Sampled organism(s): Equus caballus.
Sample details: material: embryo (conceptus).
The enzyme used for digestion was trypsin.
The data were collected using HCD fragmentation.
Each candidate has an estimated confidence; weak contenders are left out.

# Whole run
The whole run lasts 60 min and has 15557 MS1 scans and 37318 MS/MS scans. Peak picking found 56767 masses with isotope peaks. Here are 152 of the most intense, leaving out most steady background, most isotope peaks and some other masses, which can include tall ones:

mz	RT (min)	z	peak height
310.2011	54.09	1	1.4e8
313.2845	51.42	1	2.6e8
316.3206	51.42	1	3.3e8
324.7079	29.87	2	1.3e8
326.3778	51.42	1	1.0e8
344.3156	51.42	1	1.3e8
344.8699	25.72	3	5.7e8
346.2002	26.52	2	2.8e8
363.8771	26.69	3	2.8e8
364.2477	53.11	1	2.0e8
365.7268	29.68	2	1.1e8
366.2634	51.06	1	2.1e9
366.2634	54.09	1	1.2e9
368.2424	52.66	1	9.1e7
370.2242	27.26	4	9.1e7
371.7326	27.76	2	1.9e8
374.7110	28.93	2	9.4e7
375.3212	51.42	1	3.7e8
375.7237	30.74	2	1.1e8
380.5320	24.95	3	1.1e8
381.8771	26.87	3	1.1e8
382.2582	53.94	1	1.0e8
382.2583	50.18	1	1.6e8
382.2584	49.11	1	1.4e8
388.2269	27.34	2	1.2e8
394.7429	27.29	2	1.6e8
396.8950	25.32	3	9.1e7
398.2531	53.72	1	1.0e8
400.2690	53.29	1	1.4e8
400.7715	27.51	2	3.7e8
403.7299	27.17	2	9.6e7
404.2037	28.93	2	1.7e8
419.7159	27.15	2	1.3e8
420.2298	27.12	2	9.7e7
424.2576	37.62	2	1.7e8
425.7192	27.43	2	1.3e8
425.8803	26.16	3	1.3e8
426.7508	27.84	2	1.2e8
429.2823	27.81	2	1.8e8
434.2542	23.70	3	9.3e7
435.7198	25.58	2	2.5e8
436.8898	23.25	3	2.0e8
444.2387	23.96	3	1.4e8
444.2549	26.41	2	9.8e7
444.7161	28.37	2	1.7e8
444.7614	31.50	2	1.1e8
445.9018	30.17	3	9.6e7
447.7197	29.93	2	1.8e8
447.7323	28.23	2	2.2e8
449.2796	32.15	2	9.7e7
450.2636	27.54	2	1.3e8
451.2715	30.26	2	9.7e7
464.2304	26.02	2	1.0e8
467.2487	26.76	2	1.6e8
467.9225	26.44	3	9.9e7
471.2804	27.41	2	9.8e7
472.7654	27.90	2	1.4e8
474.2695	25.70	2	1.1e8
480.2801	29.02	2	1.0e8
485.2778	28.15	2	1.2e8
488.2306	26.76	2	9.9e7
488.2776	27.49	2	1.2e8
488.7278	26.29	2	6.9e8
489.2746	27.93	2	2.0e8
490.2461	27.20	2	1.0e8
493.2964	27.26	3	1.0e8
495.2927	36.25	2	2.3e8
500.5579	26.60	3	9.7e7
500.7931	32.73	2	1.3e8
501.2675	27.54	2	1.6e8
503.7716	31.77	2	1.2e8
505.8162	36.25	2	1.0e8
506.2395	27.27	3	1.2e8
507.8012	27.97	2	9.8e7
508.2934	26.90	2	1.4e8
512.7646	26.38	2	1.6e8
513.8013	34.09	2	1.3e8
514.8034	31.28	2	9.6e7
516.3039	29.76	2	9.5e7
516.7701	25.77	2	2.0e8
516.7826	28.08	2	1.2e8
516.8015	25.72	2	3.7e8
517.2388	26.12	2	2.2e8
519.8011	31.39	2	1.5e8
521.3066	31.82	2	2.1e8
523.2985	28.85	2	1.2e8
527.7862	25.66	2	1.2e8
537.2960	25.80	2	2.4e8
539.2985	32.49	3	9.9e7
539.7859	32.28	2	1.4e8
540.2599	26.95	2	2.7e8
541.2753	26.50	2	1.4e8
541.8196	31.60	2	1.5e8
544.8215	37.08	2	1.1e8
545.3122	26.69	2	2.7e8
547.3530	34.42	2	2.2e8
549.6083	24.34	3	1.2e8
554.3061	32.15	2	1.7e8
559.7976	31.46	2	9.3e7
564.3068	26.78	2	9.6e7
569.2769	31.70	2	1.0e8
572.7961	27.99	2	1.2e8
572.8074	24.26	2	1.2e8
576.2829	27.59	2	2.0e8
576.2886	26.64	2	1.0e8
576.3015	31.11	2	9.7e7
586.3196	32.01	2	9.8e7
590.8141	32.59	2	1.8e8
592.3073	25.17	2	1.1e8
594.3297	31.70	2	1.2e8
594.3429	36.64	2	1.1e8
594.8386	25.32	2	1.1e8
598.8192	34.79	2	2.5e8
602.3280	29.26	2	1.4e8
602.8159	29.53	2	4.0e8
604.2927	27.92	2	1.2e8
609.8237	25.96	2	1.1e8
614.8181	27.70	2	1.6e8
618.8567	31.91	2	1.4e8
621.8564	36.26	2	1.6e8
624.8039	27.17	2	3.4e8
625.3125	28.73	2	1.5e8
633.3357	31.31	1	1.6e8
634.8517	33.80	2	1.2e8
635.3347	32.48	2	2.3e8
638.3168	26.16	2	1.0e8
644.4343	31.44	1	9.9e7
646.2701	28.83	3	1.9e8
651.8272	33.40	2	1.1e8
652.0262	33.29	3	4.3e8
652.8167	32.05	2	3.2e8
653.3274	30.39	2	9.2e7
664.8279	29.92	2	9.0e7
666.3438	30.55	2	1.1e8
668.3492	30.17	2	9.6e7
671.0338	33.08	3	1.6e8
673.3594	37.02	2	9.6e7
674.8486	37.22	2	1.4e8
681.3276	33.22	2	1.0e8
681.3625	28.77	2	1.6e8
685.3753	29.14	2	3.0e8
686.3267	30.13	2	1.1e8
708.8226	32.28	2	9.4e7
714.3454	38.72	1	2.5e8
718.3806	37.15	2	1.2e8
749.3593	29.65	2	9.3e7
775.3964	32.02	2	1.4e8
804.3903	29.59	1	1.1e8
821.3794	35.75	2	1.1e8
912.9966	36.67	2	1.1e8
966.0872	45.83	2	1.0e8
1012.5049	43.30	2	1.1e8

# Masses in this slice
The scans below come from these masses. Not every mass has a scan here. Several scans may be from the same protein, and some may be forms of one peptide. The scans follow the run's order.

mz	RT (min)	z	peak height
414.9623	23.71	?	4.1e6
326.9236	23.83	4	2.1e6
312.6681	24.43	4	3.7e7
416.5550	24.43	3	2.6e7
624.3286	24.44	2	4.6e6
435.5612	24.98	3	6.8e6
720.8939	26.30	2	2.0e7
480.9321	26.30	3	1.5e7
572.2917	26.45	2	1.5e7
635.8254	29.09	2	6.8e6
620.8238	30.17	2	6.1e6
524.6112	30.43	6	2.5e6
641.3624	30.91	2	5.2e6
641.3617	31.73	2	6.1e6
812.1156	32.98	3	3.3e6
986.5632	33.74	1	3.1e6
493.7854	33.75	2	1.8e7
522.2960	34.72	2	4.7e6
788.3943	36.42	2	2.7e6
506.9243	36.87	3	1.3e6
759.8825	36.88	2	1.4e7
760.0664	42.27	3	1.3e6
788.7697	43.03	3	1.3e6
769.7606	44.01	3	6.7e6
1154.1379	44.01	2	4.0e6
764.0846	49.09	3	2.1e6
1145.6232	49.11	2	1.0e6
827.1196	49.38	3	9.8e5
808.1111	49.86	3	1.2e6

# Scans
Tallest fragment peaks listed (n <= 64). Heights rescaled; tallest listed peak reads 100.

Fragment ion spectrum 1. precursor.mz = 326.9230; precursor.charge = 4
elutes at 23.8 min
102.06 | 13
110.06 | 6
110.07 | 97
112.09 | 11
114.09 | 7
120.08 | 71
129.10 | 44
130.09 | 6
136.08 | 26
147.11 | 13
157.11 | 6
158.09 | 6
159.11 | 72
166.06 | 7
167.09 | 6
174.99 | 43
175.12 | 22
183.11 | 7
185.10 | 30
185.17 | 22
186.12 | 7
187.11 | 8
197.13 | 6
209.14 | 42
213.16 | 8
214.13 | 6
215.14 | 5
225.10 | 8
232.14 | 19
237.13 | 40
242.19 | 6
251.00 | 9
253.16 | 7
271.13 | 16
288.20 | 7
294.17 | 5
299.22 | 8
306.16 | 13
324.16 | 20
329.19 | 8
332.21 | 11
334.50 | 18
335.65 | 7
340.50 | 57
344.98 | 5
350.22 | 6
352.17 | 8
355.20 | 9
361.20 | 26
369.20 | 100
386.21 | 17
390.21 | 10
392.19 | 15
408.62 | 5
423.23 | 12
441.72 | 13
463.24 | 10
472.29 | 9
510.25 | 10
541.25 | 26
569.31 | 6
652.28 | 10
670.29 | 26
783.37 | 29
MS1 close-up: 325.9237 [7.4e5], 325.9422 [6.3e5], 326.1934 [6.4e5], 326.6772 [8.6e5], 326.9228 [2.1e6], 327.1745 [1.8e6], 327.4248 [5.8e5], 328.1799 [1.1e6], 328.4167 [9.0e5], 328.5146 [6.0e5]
Ion assignments:
y(1) 175.12
y(2) 369.20
y(2)++ 185.10
y(4) 541.25
y(4)++ 271.13
y(5) 670.29
y(5)++ 335.65
y(6) 783.37
y(6)++ 392.19
y(7)++ 441.72
y(8)++ 510.25
y(8)+++ 340.50
b(2) 187.11
b(4) 423.23
y(1)-H2O 157.11
y(1)-NH3 158.09
y(2)-NH3 352.17
y(5)-H2O 652.28
a(2) 159.11
int. VI-CO 185.17
int. VH-CO 209.14
int. VI 213.16
int. VH 237.13
int. SVH-H2O 306.16
int. SVH 324.16
int. HVI 350.22
imm. E 102.06
imm. H 110.07
imm. R-NH3 112.09
Interpretation: VSVHVIEGDH(cam)R
Est. probability: 0.75
Competing matches: something unlisted 0.25

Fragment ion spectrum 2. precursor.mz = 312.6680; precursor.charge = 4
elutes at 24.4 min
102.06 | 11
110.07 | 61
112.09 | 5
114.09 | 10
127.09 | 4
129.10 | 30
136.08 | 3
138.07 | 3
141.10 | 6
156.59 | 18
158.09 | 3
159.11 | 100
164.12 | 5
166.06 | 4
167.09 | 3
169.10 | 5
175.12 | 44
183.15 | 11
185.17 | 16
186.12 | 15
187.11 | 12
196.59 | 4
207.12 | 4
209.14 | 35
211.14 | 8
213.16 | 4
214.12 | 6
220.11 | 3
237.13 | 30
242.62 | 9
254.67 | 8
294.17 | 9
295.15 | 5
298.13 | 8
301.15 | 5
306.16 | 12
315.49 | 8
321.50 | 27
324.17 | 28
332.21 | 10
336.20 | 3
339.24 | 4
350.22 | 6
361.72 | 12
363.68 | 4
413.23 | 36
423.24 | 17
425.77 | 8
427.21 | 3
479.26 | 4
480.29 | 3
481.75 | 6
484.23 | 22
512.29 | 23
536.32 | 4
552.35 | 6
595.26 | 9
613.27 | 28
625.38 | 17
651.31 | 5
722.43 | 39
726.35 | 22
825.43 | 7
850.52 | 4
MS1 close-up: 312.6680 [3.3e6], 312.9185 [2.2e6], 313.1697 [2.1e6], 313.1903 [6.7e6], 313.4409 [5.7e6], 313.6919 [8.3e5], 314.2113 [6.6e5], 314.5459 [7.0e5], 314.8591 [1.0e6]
Ion assignments:
y(1) 175.12
y(2)++ 156.59
y(3) 427.21
y(4) 484.23
y(4)++ 242.62
y(5) 613.27
y(6) 726.35
y(6)++ 363.68
y(7) 825.43
y(8)++ 481.75
y(8)+++ 321.50
b(2) 187.11
b(4) 423.24
y(1)-NH3 158.09
y(2)-H2O 294.17
y(2)-NH3 295.15
y(5)-H2O 595.26
y(5)-H2O++ 298.13
b(2)-H2O 169.10
a(2) 159.11
int. VI-CO 185.17
int. VH-CO 209.14
int. VI 213.16
int. VH 237.13
int. SVH-H2O 306.16
int. SVH 324.17
int. VHV 336.20
int. HVI 350.22
int. HVIE 479.26
imm. E 102.06
imm. H 110.07
imm. R-NH3 112.09
Interpretation: VSVHVIEGDHR
Est. probability: 0.99
Competing matches: none

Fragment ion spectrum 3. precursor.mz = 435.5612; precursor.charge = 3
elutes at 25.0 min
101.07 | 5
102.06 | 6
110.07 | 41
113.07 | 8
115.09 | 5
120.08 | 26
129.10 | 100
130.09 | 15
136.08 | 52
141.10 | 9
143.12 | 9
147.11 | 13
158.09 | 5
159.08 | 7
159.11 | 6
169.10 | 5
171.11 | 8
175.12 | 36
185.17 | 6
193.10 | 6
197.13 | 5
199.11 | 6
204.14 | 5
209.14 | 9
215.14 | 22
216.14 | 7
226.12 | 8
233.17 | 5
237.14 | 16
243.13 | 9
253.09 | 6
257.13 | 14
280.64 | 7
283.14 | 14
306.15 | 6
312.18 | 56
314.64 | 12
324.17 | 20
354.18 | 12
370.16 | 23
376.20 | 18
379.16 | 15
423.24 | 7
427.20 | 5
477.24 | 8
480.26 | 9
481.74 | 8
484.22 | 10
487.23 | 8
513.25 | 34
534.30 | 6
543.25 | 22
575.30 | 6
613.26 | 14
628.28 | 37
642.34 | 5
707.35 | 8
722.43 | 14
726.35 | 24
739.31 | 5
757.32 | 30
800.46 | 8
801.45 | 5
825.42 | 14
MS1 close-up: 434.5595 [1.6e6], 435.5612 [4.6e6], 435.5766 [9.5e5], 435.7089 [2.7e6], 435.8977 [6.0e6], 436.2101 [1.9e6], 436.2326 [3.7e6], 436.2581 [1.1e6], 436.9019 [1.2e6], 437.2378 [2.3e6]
Against scan 2, the neutral mass is about 57.02 Da heavier. The peaks in common include scan 2's y(1), y(3), y(4), y(6), y(7) and y(8)++. Moved by the same mass: scan 2's b(4) to 480.26.
Ion assignments:
y(1) 175.12
y(2) 312.18
y(3) 427.20
y(4) 484.22
y(6) 726.35
y(7) 825.42
y(8)++ 481.74
b(4) 480.26
y(1)-NH3 158.09
b(2)-H2O 226.12
a(1) 129.10
a(2) 216.14
int. SVH-H2O 306.15
int. SVH 324.17
int. SVHV 423.24
imm. E 102.06
imm. H 110.07
Interpretation: (cam)-VSVHVIEGDHR
Est. probability: 0.65
Competing matches: something unlisted 0.35

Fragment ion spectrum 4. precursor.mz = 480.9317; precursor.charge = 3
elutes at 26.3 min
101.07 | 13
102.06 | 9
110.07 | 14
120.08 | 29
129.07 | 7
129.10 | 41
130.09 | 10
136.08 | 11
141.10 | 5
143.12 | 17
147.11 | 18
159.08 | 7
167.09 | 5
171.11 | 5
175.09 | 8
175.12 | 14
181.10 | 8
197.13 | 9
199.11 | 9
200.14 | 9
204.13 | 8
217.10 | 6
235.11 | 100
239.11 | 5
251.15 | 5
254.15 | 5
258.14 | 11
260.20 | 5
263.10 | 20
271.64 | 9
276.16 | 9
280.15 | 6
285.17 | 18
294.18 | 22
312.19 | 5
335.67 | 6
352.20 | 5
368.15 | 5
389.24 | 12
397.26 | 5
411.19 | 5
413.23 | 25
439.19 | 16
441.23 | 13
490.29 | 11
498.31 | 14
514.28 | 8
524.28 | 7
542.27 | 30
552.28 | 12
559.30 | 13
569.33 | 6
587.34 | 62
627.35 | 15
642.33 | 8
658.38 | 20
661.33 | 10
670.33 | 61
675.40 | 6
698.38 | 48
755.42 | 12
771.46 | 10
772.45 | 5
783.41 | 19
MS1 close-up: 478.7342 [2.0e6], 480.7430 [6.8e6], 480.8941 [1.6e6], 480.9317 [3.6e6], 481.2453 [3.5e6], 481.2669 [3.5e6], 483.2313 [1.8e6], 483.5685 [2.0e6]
Ion assignments:
y(1) 147.11
y(2) 276.16
y(3) 389.24
y(4) 490.29
y(5) 587.34
y(5)++ 294.18
y(6) 658.38
y(7) 771.46
b(2) 285.17
b(3) 413.23
b(4) 542.27
b(4)++ 271.64
b(5) 670.33
b(5)++ 335.67
b(6) 783.41
y(1)-H2O 129.10
y(1)-NH3 130.09
y(2)-H2O 258.14
y(5)-H2O 569.33
a(4) 514.28
a(5) 642.33
a(6) 755.42
int. PTL 312.19
int. PTLE 441.23
imm. Q 101.07
imm. E 102.06
Interpretation: RQQEQLAPTLEK
Est. probability: 0.99
Competing matches: none

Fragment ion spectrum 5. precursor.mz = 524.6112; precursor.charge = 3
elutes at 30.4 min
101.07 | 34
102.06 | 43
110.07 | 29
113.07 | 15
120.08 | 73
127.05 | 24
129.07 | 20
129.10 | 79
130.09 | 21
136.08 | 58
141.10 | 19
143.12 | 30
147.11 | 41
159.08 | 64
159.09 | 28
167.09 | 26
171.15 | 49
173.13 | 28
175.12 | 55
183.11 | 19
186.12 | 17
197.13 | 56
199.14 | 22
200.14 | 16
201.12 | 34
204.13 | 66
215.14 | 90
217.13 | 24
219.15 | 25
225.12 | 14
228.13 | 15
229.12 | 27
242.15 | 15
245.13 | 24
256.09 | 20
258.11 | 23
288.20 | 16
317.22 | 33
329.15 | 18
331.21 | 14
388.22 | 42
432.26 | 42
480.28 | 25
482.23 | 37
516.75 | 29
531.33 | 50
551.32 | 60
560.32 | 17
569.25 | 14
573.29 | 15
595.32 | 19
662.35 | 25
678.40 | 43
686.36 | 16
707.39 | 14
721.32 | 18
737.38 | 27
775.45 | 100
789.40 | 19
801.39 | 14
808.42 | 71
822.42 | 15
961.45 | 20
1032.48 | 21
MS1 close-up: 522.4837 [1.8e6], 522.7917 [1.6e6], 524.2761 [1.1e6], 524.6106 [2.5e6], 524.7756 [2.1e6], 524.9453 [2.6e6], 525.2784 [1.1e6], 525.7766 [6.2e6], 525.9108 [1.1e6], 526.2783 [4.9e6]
Ion assignments: none made
Interpretation: no reliable match

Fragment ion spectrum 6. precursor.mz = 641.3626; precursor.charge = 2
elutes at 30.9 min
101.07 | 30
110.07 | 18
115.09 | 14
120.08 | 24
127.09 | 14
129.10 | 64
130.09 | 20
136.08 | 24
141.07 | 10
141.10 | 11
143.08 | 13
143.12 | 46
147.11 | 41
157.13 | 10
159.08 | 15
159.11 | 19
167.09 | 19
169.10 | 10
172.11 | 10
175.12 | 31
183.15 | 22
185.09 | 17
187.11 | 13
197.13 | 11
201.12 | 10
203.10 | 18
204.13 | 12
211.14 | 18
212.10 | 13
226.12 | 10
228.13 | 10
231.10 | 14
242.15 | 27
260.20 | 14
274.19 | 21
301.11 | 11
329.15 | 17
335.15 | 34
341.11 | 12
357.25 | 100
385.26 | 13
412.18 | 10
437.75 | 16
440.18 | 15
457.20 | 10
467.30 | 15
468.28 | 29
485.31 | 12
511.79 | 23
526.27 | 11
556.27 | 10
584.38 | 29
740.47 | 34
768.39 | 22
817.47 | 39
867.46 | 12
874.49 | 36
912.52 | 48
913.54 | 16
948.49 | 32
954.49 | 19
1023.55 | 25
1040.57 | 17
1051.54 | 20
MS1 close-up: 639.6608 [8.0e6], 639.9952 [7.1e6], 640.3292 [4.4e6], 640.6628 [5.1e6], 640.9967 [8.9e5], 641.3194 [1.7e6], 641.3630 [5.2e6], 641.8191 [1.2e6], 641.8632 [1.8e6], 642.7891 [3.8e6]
Ion assignments:
y(1) 147.11
y(2) 260.20
y(3) 357.25
y(4) 485.31
y(5) 584.38
y(7) 740.47
y(8) 912.52
y(9) 1040.57
b(3) 242.15
y(1)-H2O 129.10
y(1)-NH3 130.09
y(4)-NH3 468.28
y(9)-NH3 1023.55
y(9)-H2O++ 511.79
a(2) 101.07
int. D(cam)GV 329.15
int. QD(cam)GV 457.20
Interpretation: AGIQD(cam)GVVQPLK
Est. probability: 0.75
Competing matches: something unlisted 0.25

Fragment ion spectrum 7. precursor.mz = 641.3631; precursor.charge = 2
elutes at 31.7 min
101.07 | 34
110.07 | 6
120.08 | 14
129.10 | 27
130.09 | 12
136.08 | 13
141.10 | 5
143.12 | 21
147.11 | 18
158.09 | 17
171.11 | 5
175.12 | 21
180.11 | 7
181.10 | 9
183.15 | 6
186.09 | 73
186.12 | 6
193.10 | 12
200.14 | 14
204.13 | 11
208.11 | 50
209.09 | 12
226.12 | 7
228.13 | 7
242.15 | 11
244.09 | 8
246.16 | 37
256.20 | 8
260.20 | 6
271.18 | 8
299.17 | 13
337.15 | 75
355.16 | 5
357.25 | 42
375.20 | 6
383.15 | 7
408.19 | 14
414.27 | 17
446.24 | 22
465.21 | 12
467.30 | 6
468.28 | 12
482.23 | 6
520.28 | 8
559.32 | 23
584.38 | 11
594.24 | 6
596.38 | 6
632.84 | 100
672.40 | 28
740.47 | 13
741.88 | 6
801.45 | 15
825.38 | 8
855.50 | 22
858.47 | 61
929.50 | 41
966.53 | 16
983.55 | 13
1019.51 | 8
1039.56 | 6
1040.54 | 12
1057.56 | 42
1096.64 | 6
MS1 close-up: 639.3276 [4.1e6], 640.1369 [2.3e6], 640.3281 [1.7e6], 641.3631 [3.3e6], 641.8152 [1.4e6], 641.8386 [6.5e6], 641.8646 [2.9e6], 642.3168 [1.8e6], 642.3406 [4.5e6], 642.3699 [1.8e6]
Ion assignments:
y(1) 147.11
y(2) 260.20
y(3) 357.25
y(5) 584.38
y(7) 740.47
y(8) 855.50
y(9) 983.55
y(10) 1096.64
b(2) 186.09
b(3) 299.17
y(1)-H2O 129.10
y(1)-NH3 130.09
y(4)-H2O 467.30
y(4)-NH3 468.28
y(9)-NH3 966.53
a(1) 101.07
a(2) 158.09
a(3) 271.18
Interpretation: (cam)-AGIQDGVVQPLK
Est. probability: 0.70
Competing matches: something unlisted 0.30

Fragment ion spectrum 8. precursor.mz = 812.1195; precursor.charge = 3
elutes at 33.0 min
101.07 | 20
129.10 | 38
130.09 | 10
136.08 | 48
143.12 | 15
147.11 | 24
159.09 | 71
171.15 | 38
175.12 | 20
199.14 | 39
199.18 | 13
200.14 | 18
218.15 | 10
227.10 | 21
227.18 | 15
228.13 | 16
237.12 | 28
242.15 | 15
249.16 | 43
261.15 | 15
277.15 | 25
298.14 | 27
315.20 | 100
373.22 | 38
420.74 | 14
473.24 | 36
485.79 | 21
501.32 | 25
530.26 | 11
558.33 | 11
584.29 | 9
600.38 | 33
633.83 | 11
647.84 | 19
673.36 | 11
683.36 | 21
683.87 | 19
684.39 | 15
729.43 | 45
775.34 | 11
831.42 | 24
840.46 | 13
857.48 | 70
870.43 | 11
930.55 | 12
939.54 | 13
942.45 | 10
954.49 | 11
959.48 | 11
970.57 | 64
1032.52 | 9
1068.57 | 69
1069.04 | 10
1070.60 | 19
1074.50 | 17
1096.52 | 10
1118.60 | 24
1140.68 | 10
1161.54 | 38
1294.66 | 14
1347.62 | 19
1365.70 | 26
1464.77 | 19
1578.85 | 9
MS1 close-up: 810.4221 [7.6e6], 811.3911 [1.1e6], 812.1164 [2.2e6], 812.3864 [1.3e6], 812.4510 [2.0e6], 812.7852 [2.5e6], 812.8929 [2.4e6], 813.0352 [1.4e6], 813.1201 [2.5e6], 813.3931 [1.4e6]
Ion assignments:
y(1) 175.12
y(3) 373.22
y(4) 501.32
y(5) 600.38
y(6) 729.43
y(7) 857.48
y(8) 970.57
y(8)++ 485.79
y(10) 1140.68
y(19)++ 1118.60
b(2) 199.14
b(8) 939.54
b(9) 1068.57
b(11) 1294.66
b(11)++ 647.84
b(12) 1365.70
b(12)++ 683.36
b(13) 1464.77
y(7)-NH3 840.46
y(7)-NH3++ 420.74
a(2) 171.15
int. VQ-CO 200.14
int. EP 227.10
int. VQ 228.13
int. LQ 242.15
int. PEA 298.14
imm. Q 101.07
Interpretation: VVVQVREEEPEAVLQEVKPTR
Est. probability: 0.90
Competing matches: none
Probable co-eluting peptide: LYWSDQGTDSGVPAK, charge 2, m/z 812.38; its peaks: y(1) 147.11, y(2) 218.15, b(2) 277.15, y(3) 315.20, y(9) 831.42, y(10) 959.48, y(11) 1074.50, y(12) 1161.54, y(13) 1347.62

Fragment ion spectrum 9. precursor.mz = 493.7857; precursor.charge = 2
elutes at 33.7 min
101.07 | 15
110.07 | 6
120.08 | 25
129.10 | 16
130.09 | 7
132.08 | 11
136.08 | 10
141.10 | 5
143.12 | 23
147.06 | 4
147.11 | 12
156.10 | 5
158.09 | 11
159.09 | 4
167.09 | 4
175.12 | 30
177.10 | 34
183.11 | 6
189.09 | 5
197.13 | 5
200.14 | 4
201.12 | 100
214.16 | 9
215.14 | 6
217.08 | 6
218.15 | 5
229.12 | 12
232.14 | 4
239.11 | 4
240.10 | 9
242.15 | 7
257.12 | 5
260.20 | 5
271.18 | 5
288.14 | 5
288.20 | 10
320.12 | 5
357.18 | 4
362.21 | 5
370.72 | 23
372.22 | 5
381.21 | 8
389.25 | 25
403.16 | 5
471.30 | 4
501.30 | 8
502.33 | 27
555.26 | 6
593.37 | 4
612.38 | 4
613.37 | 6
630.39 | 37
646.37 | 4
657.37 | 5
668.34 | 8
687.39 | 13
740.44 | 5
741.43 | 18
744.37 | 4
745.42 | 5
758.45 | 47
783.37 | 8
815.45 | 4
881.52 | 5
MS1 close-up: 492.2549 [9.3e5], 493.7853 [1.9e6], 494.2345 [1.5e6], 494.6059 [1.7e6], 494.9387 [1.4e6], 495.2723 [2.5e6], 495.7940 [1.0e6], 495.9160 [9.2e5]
Ion assignments:
y(1) 175.12
y(2) 288.20
y(3) 389.25
y(4) 502.33
y(5) 630.39
y(6) 758.45
b(2) 229.12
b(3) 357.18
y(1)-NH3 158.09
y(2)-NH3 271.18
y(5)-H2O 612.38
y(5)-NH3 613.37
y(6)-H2O 740.44
y(6)-NH3 741.43
y(6)-H2O++ 370.72
a(2) 201.12
int. LT-H2O 197.13
int. IQ-CO 214.16
int. LT 215.14
int. IQ 242.15
int. QQ 257.12
imm. Q 101.07
Interpretation: DIQQLTLR
Est. probability: 0.99
Competing matches: none

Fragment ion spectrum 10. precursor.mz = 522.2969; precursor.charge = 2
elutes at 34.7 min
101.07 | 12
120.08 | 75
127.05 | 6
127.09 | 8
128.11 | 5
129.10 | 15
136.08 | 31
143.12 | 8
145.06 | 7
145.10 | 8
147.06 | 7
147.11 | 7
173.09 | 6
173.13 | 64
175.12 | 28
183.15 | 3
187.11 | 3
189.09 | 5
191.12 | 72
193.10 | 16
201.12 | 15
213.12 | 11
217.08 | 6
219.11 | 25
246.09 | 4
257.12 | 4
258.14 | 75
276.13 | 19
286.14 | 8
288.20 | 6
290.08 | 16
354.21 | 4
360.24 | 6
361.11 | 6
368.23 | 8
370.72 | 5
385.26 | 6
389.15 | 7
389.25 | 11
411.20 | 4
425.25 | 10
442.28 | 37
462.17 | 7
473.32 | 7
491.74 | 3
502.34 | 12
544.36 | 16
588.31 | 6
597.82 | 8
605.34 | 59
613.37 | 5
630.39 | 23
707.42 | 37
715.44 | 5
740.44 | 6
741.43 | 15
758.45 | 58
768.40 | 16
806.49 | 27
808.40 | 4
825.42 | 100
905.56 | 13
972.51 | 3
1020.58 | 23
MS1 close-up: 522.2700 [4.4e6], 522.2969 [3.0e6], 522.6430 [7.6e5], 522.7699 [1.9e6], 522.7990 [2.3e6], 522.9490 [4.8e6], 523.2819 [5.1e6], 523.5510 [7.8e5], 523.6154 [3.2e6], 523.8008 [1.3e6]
Ion assignments:
y(1) 175.12
y(2) 288.20
y(3) 389.25
y(4) 502.34
y(5) 630.39
y(6) 758.45
b(2) 286.14
y(5)-NH3 613.37
y(6)-H2O 740.44
y(6)-NH3 741.43
y(6)-H2O++ 370.72
a(1) 145.06
a(2) 258.14
imm. Q 101.07
Interpretation: D(cam)IQQLTLR
Est. probability: 0.40
Competing matches: (cam)-DIQQLTLR 0.30; something unlisted 0.30
The fragments leave the site open.

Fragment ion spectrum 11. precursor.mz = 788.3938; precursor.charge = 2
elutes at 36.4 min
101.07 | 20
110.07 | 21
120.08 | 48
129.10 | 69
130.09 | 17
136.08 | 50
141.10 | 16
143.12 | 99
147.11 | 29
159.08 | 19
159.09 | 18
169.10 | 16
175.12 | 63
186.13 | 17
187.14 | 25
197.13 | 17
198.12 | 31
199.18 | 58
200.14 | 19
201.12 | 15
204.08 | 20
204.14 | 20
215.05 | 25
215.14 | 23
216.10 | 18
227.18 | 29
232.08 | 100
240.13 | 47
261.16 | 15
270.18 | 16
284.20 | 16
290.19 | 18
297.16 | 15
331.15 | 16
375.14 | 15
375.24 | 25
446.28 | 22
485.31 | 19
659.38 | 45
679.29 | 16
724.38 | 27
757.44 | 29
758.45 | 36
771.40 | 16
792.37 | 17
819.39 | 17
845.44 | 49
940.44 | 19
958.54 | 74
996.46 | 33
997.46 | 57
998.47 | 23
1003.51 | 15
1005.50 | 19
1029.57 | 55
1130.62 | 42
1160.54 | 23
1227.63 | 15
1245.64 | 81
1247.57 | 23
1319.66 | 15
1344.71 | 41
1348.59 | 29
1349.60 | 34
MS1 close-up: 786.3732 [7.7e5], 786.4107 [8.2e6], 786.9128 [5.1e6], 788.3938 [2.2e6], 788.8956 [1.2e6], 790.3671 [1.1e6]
Ion assignments:
y(1) 175.12
y(3) 375.24
y(4) 446.28
y(6) 659.38
y(7) 845.44
y(8) 958.54
y(9) 1029.57
y(10) 1130.62
y(11) 1245.64
y(12) 1344.71
b(2) 232.08
b(3) 331.15
y(11)-H2O 1227.63
a(2) 204.08
int. C(cam)VD 375.14
Interpretation: AC(cam)VDTALE(cam)NVASLR
Est. probability: 0.90
Competing matches: none

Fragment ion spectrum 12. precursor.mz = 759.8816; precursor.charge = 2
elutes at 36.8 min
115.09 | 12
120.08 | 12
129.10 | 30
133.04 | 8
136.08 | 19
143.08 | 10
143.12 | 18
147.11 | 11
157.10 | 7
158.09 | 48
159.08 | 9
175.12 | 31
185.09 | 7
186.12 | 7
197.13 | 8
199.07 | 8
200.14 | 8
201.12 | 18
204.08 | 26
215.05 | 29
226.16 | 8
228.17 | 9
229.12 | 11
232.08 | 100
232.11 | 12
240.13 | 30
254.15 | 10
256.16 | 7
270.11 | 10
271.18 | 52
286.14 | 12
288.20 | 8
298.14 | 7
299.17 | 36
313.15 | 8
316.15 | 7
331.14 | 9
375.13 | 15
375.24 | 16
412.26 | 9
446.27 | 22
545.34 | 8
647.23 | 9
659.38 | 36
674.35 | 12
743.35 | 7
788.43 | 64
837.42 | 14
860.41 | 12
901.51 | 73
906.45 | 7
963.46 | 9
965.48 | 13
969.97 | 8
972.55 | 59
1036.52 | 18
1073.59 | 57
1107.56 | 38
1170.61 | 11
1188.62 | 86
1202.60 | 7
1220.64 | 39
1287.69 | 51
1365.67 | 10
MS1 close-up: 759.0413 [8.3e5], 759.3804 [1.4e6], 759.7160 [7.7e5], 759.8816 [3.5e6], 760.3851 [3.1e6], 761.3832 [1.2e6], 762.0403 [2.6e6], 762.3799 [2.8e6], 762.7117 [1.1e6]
Relative to scan 11, the neutral mass is about 57.02 Da lighter. The peaks in common include scan 11's b(2), b(3), y(1), y(3), y(4) and y(6). Moved by the same mass: that scan's y(7) to 788.43, y(8) to 901.51, y(9) to 972.55, y(10) to 1073.59, y(11) to 1188.62.
Ion assignments:
y(1) 175.12
y(2) 288.20
y(3) 375.24
y(4) 446.27
y(5) 545.34
y(6) 659.38
y(7) 788.43
y(8) 901.51
y(9) 972.55
y(10) 1073.59
y(11) 1188.62
y(12) 1287.69
b(2) 232.08
b(3) 331.14
y(1)-NH3 158.09
y(2)-NH3 271.18
y(11)-H2O 1170.61
a(2) 204.08
int. AS 159.08
int. SL 201.12
int. VDT-H2O 298.14
int. VDT 316.15
int. C(cam)VD 375.13
imm. C(cam) 133.04
Interpretation: AC(cam)VDTALENVASLR
Est. probability: 0.99
Competing matches: none

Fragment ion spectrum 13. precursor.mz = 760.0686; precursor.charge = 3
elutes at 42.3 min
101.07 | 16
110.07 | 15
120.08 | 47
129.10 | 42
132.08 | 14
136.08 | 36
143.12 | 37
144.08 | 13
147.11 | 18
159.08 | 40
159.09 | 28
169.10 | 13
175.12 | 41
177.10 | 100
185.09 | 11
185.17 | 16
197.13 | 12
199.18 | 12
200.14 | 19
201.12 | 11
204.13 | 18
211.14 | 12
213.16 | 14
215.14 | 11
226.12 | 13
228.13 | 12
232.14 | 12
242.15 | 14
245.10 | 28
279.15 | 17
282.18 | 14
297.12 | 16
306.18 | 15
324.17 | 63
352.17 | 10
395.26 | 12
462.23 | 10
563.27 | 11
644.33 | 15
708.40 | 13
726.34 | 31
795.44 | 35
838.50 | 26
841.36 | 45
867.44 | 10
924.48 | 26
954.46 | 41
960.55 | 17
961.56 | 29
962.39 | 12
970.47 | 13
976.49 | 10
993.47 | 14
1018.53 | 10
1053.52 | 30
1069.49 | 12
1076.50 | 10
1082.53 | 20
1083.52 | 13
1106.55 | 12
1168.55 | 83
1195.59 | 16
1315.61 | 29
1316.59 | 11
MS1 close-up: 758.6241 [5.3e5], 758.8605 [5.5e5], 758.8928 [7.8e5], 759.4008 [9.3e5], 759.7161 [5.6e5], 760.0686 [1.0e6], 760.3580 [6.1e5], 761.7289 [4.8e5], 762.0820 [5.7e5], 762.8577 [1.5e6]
Ion assignments:
y(1) 175.12
y(4) 462.23
y(5) 563.27
y(6) 726.34
y(7) 841.36
y(8) 954.46
y(9) 1082.53
y(10) 1195.59
b(2) 211.14
b(3) 282.18
b(4) 395.26
b(8) 838.50
imm. Q 101.07
imm. Y 136.08
Interpretation: IPALLTTQPM(ox)LQLDYTATDR via the M+1 peak
Est. probability: 0.99
Competing matches: none

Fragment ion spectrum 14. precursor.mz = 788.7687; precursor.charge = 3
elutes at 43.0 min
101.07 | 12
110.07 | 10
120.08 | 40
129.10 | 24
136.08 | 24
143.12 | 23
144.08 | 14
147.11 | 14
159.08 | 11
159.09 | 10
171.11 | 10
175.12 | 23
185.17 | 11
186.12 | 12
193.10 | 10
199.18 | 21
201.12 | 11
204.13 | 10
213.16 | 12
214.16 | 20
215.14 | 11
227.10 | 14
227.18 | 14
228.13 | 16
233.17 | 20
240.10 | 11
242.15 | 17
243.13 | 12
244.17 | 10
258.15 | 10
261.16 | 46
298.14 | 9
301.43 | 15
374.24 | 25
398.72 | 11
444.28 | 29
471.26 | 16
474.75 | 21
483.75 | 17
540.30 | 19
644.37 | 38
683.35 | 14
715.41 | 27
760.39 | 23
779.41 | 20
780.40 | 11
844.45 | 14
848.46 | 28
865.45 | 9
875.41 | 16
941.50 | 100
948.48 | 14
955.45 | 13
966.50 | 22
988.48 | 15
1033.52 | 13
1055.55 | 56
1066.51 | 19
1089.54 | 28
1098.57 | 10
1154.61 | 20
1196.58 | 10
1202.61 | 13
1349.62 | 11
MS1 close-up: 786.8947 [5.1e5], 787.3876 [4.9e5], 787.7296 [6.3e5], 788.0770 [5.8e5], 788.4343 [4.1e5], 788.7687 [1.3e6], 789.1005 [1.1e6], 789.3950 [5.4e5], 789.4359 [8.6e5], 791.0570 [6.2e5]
Ion assignments: none made
Interpretation: unidentified

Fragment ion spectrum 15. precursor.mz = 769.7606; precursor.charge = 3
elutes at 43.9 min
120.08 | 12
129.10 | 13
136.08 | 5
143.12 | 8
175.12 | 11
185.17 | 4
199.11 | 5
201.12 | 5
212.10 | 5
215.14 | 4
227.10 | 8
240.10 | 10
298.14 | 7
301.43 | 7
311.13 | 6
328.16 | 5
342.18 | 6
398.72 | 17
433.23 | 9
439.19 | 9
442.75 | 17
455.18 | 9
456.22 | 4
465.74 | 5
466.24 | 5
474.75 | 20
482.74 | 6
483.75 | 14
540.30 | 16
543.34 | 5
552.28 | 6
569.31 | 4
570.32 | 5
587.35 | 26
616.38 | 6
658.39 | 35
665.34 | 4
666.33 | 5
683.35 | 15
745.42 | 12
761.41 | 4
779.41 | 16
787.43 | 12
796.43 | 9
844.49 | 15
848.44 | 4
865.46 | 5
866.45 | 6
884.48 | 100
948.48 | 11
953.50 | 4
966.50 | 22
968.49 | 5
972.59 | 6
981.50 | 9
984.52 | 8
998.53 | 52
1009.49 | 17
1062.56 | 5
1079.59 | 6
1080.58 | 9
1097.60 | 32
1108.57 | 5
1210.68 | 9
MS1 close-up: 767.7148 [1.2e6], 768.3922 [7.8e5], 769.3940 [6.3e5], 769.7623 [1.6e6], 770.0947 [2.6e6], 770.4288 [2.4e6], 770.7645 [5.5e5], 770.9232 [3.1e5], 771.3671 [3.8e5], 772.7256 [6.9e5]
Ion assignments:
y(1) 175.12
y(5) 587.35
y(6) 658.39
y(7) 787.43
y(8) 884.48
y(8)++ 442.75
y(9) 998.53
b(3) 328.16
b(4) 456.22
b(5) 569.31
b(6) 683.35
b(7) 796.43
b(9) 984.52
b(10) 1097.60
b(11) 1210.68
y(5)-NH3 570.32
y(9)-NH3 981.50
y(10)-H2O++ 540.30
b(2)-NH3 240.10
b(3)-NH3 311.13
b(4)-NH3 439.19
b(5)-NH3 552.28
b(6)-H2O 665.34
b(7)-NH3 779.41
b(8)-H2O 865.46
b(9)-H2O 966.50
b(10)-H2O 1079.59
int. PT 199.11
int. LS 201.12
int. NP 212.10
int. TL 215.14
int. PE 227.10
int. PEA 298.14
Interpretation: QQAQLNLSTLLVNPEAPTLTR
Est. probability: 0.99
Competing matches: none

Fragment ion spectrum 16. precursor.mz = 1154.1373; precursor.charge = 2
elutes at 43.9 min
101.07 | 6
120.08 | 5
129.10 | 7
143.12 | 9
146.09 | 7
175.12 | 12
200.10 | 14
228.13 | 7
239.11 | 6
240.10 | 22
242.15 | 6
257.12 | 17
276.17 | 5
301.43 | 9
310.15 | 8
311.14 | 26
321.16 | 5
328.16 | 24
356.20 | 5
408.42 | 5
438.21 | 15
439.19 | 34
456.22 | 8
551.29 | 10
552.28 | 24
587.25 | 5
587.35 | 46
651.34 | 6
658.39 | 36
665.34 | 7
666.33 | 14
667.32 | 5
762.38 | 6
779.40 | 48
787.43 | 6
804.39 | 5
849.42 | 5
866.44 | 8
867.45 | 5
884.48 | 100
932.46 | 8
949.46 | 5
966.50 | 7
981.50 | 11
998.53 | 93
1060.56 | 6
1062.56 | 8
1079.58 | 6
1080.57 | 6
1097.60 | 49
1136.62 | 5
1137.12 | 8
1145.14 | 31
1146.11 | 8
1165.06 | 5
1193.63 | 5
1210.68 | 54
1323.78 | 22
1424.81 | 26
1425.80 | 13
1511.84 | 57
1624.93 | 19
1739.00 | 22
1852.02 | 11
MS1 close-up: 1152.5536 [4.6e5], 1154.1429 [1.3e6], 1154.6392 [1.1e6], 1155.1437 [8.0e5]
The same neutral mass as scan 15, in a different charge state and at about the same time. Recurring here: scan 15's b(10), b(11), y(1), y(5), y(6), y(7), y(8) and y(9).
Ion assignments:
y(1) 175.12
y(2) 276.17
y(5) 587.35
y(6) 658.39
y(7) 787.43
y(8) 884.48
y(9) 998.53
y(12) 1323.78
y(13) 1424.81
y(14) 1511.84
y(15) 1624.93
b(2) 257.12
b(3) 328.16
b(4) 456.22
b(10) 1097.60
b(11) 1210.68
y(8)-NH3 867.45
y(9)-NH3 981.50
b(2)-H2O 239.11
b(2)-NH3 240.10
b(3)-H2O 310.15
b(3)-NH3 311.14
b(4)-H2O 438.21
b(4)-NH3 439.19
b(5)-H2O 551.29
b(5)-NH3 552.28
b(6)-H2O 665.34
b(6)-NH3 666.33
b(7)-NH3 779.40
b(8)-NH3 866.44
b(9)-H2O 966.50
b(10)-H2O 1079.58
b(10)-NH3 1080.57
a(1) 101.07
p-H2O++ 1145.14
int. QA 200.10
int. LN 228.13
int. QL 242.15
int. QLN 356.20
Interpretation: QQAQLNLSTLLVNPEAPTLTR
Est. probability: 0.99
Competing matches: none

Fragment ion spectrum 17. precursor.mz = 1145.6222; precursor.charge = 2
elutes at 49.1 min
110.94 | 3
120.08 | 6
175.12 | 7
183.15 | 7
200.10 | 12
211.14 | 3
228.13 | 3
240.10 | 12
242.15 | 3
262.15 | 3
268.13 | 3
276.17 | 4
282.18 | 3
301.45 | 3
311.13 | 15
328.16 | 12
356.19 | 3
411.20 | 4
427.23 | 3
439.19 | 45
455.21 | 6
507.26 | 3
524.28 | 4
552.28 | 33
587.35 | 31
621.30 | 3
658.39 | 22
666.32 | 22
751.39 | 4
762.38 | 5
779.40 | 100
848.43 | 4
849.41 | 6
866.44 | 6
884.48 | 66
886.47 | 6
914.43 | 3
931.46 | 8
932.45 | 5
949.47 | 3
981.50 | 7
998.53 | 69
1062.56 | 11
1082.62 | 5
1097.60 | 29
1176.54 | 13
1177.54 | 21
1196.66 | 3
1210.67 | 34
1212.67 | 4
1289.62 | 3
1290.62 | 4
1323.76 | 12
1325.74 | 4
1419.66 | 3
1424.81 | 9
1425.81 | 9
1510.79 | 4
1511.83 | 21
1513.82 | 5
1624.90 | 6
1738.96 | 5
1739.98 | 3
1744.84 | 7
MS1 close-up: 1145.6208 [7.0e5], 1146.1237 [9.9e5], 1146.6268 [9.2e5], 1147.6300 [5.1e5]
Compared with scan 15, this peptide measures about 17.03 Da lighter. Shared peaks include scan 15's y(1), y(5), y(6), y(8) and y(9). Shifted by that mass: scan 15's b(3) to 311.13, b(4) to 439.19, b(5) to 552.28, b(6) to 666.32, b(7) to 779.40.
Ion assignments:
y(1) 175.12
y(2) 276.17
y(5) 587.35
y(6) 658.39
y(8) 884.48
y(9) 998.53
y(10) 1097.60
y(11) 1210.67
y(12) 1323.76
y(13) 1424.81
y(14) 1511.83
y(16) 1738.96
b(2) 240.10
b(3) 311.13
b(4) 439.19
b(5) 552.28
b(6) 666.32
b(7) 779.40
b(8) 866.44
y(9)-NH3 981.50
b(7)-NH3 762.38
b(8)-H2O 848.43
b(8)-NH3 849.41
b(9)-H2O 949.47
b(10)-H2O 1062.56
a(4) 411.20
a(5) 524.28
int. QA 200.10
int. LN 228.13
int. QL 242.15
int. QAQ 328.16
int. QLN 356.19
int. AQLN 427.23
y(13) iso1 1425.81
Interpretation: (pyro)-QQAQLNLSTLLVNPEAPTLTR
Est. probability: 0.99
Competing matches: none

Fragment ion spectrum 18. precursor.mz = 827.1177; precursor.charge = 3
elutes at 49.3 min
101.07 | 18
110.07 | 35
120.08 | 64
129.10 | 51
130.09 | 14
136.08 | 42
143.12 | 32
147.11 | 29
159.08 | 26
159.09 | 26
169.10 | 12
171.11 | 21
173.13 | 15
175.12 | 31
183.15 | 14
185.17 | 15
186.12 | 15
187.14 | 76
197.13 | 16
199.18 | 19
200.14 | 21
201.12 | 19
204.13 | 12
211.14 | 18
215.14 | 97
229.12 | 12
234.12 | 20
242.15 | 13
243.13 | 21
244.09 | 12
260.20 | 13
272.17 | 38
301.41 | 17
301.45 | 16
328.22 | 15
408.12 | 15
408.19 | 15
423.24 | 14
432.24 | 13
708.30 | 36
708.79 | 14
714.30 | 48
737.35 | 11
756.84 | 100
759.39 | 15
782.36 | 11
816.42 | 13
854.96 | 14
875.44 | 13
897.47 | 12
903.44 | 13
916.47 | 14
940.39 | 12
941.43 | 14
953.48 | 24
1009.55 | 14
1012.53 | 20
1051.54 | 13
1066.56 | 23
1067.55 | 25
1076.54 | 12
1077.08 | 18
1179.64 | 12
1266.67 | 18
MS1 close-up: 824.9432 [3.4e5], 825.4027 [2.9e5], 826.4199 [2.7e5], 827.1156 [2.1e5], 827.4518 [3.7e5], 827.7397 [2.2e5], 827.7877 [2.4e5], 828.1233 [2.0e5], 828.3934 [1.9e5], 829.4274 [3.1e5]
Ion assignments:
y(1) 175.12
y(2) 272.17
y(7) 816.42
y(8) 953.48
y(9) 1066.56
y(10) 1179.64
y(11) 1266.67
y(15)++ 854.96
y(20)++ 1076.54
b(2) 215.14
b(3) 328.22
y(20)-H2O++ 1067.55
b(2)-H2O 197.13
a(2) 187.14
imm. H 110.07
Interpretation: TLLEGSGLESILSIIHSSLAE(cam)PR
Est. probability: 0.20
Competing matches: TLLEGSGLESILSIIH(cam)SSLAEPR 0.20; something unlisted 0.60
The fragments leave the site open.

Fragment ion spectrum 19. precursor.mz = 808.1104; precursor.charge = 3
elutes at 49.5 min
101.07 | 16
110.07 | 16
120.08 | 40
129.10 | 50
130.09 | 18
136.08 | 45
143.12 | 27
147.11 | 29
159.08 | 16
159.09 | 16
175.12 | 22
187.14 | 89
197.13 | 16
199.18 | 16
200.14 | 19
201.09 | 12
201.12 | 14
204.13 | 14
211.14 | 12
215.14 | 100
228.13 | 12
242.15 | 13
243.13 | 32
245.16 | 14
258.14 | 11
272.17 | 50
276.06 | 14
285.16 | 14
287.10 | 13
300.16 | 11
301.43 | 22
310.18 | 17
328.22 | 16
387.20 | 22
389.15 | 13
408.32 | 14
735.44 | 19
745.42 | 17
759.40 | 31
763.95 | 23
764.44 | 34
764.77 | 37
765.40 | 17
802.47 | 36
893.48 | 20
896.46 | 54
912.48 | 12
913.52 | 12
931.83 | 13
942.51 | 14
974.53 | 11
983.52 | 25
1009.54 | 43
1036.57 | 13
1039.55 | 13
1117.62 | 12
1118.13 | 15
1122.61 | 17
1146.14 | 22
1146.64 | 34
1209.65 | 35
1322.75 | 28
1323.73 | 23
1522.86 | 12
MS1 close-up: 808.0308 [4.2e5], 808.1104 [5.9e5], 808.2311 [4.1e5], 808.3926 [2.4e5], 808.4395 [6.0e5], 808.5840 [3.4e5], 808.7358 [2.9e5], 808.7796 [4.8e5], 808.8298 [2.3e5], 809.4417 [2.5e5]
Ion assignments:
y(1) 175.12
y(2) 272.17
y(7) 759.40
y(8) 896.46
y(9) 1009.54
y(11) 1209.65
y(12) 1322.75
y(14) 1522.86
y(19)++ 983.52
b(2) 215.14
b(3) 328.22
y(19)-H2O++ 974.53
y(20)-NH3++ 1039.55
b(2)-H2O 197.13
a(2) 187.14
int. SGL 258.14
int. LEG 300.16
imm. H 110.07
Interpretation: TLLEGSGLESILSIIHSSLAEPR
Est. probability: 0.99
Competing matches: none

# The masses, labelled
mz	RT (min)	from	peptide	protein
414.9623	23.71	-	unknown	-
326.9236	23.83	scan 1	VSVHVIEGDH(cam)R (uncertain)	FASN, if the peptide is right
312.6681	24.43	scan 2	VSVHVIEGDHR	FASN
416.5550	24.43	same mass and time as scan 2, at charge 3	VSVHVIEGDHR	FASN
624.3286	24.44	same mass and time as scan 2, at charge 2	VSVHVIEGDHR	FASN
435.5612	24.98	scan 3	(cam)-VSVHVIEGDHR (uncertain)	FASN, if the peptide is right
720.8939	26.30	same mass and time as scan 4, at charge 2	RQQEQLAPTLEK	FASN
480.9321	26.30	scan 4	RQQEQLAPTLEK	FASN
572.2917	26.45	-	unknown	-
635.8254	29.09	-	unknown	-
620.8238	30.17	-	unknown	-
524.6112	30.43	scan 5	unknown	-
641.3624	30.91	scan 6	AGIQD(cam)GVVQPLK (uncertain)	FASN, if the peptide is right
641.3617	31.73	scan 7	(cam)-AGIQDGVVQPLK (uncertain)	FASN, if the peptide is right
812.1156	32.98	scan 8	VVVQVREEEPEAVLQEVKPTR	FASN
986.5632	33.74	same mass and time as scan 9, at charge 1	DIQQLTLR	FASN
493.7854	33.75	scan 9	DIQQLTLR	FASN
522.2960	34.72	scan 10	D(cam)IQQLTLR (only a guess)	FASN, if the peptide is right
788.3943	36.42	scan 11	AC(cam)VDTALE(cam)NVASLR	FASN
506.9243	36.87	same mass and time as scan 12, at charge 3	AC(cam)VDTALENVASLR	FASN
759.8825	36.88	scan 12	AC(cam)VDTALENVASLR	FASN
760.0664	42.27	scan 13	IPALLTTQPM(ox)LQLDYTATDR via the M+1 peak	FASN
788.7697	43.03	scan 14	unknown	-
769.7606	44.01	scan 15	QQAQLNLSTLLVNPEAPTLTR	FASN
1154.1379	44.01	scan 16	QQAQLNLSTLLVNPEAPTLTR	FASN
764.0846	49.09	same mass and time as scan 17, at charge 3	(pyro)-QQAQLNLSTLLVNPEAPTLTR	FASN
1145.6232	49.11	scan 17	(pyro)-QQAQLNLSTLLVNPEAPTLTR	FASN
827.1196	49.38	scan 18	TLLEGSGLESILSIIHSSLAE(cam)PR (only a guess)	FASN, if the peptide is right
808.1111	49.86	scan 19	TLLEGSGLESILSIIHSSLAEPR	FASN

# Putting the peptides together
- Scans 2, 4, 8, 9, 11, 12, 13, 15, 16, 17 and 19: 8 peptides of Fatty acid synthase (FASN, F7DDN1). These scans cover residues 1187-1198, 1308-1321, 1338-1357, 1934-1954, 2261-2268, 2296-2316 and 2555-2588 of its 2594 residues. Scans 1, 3, 6, 7, 10 and 18 may belong here too.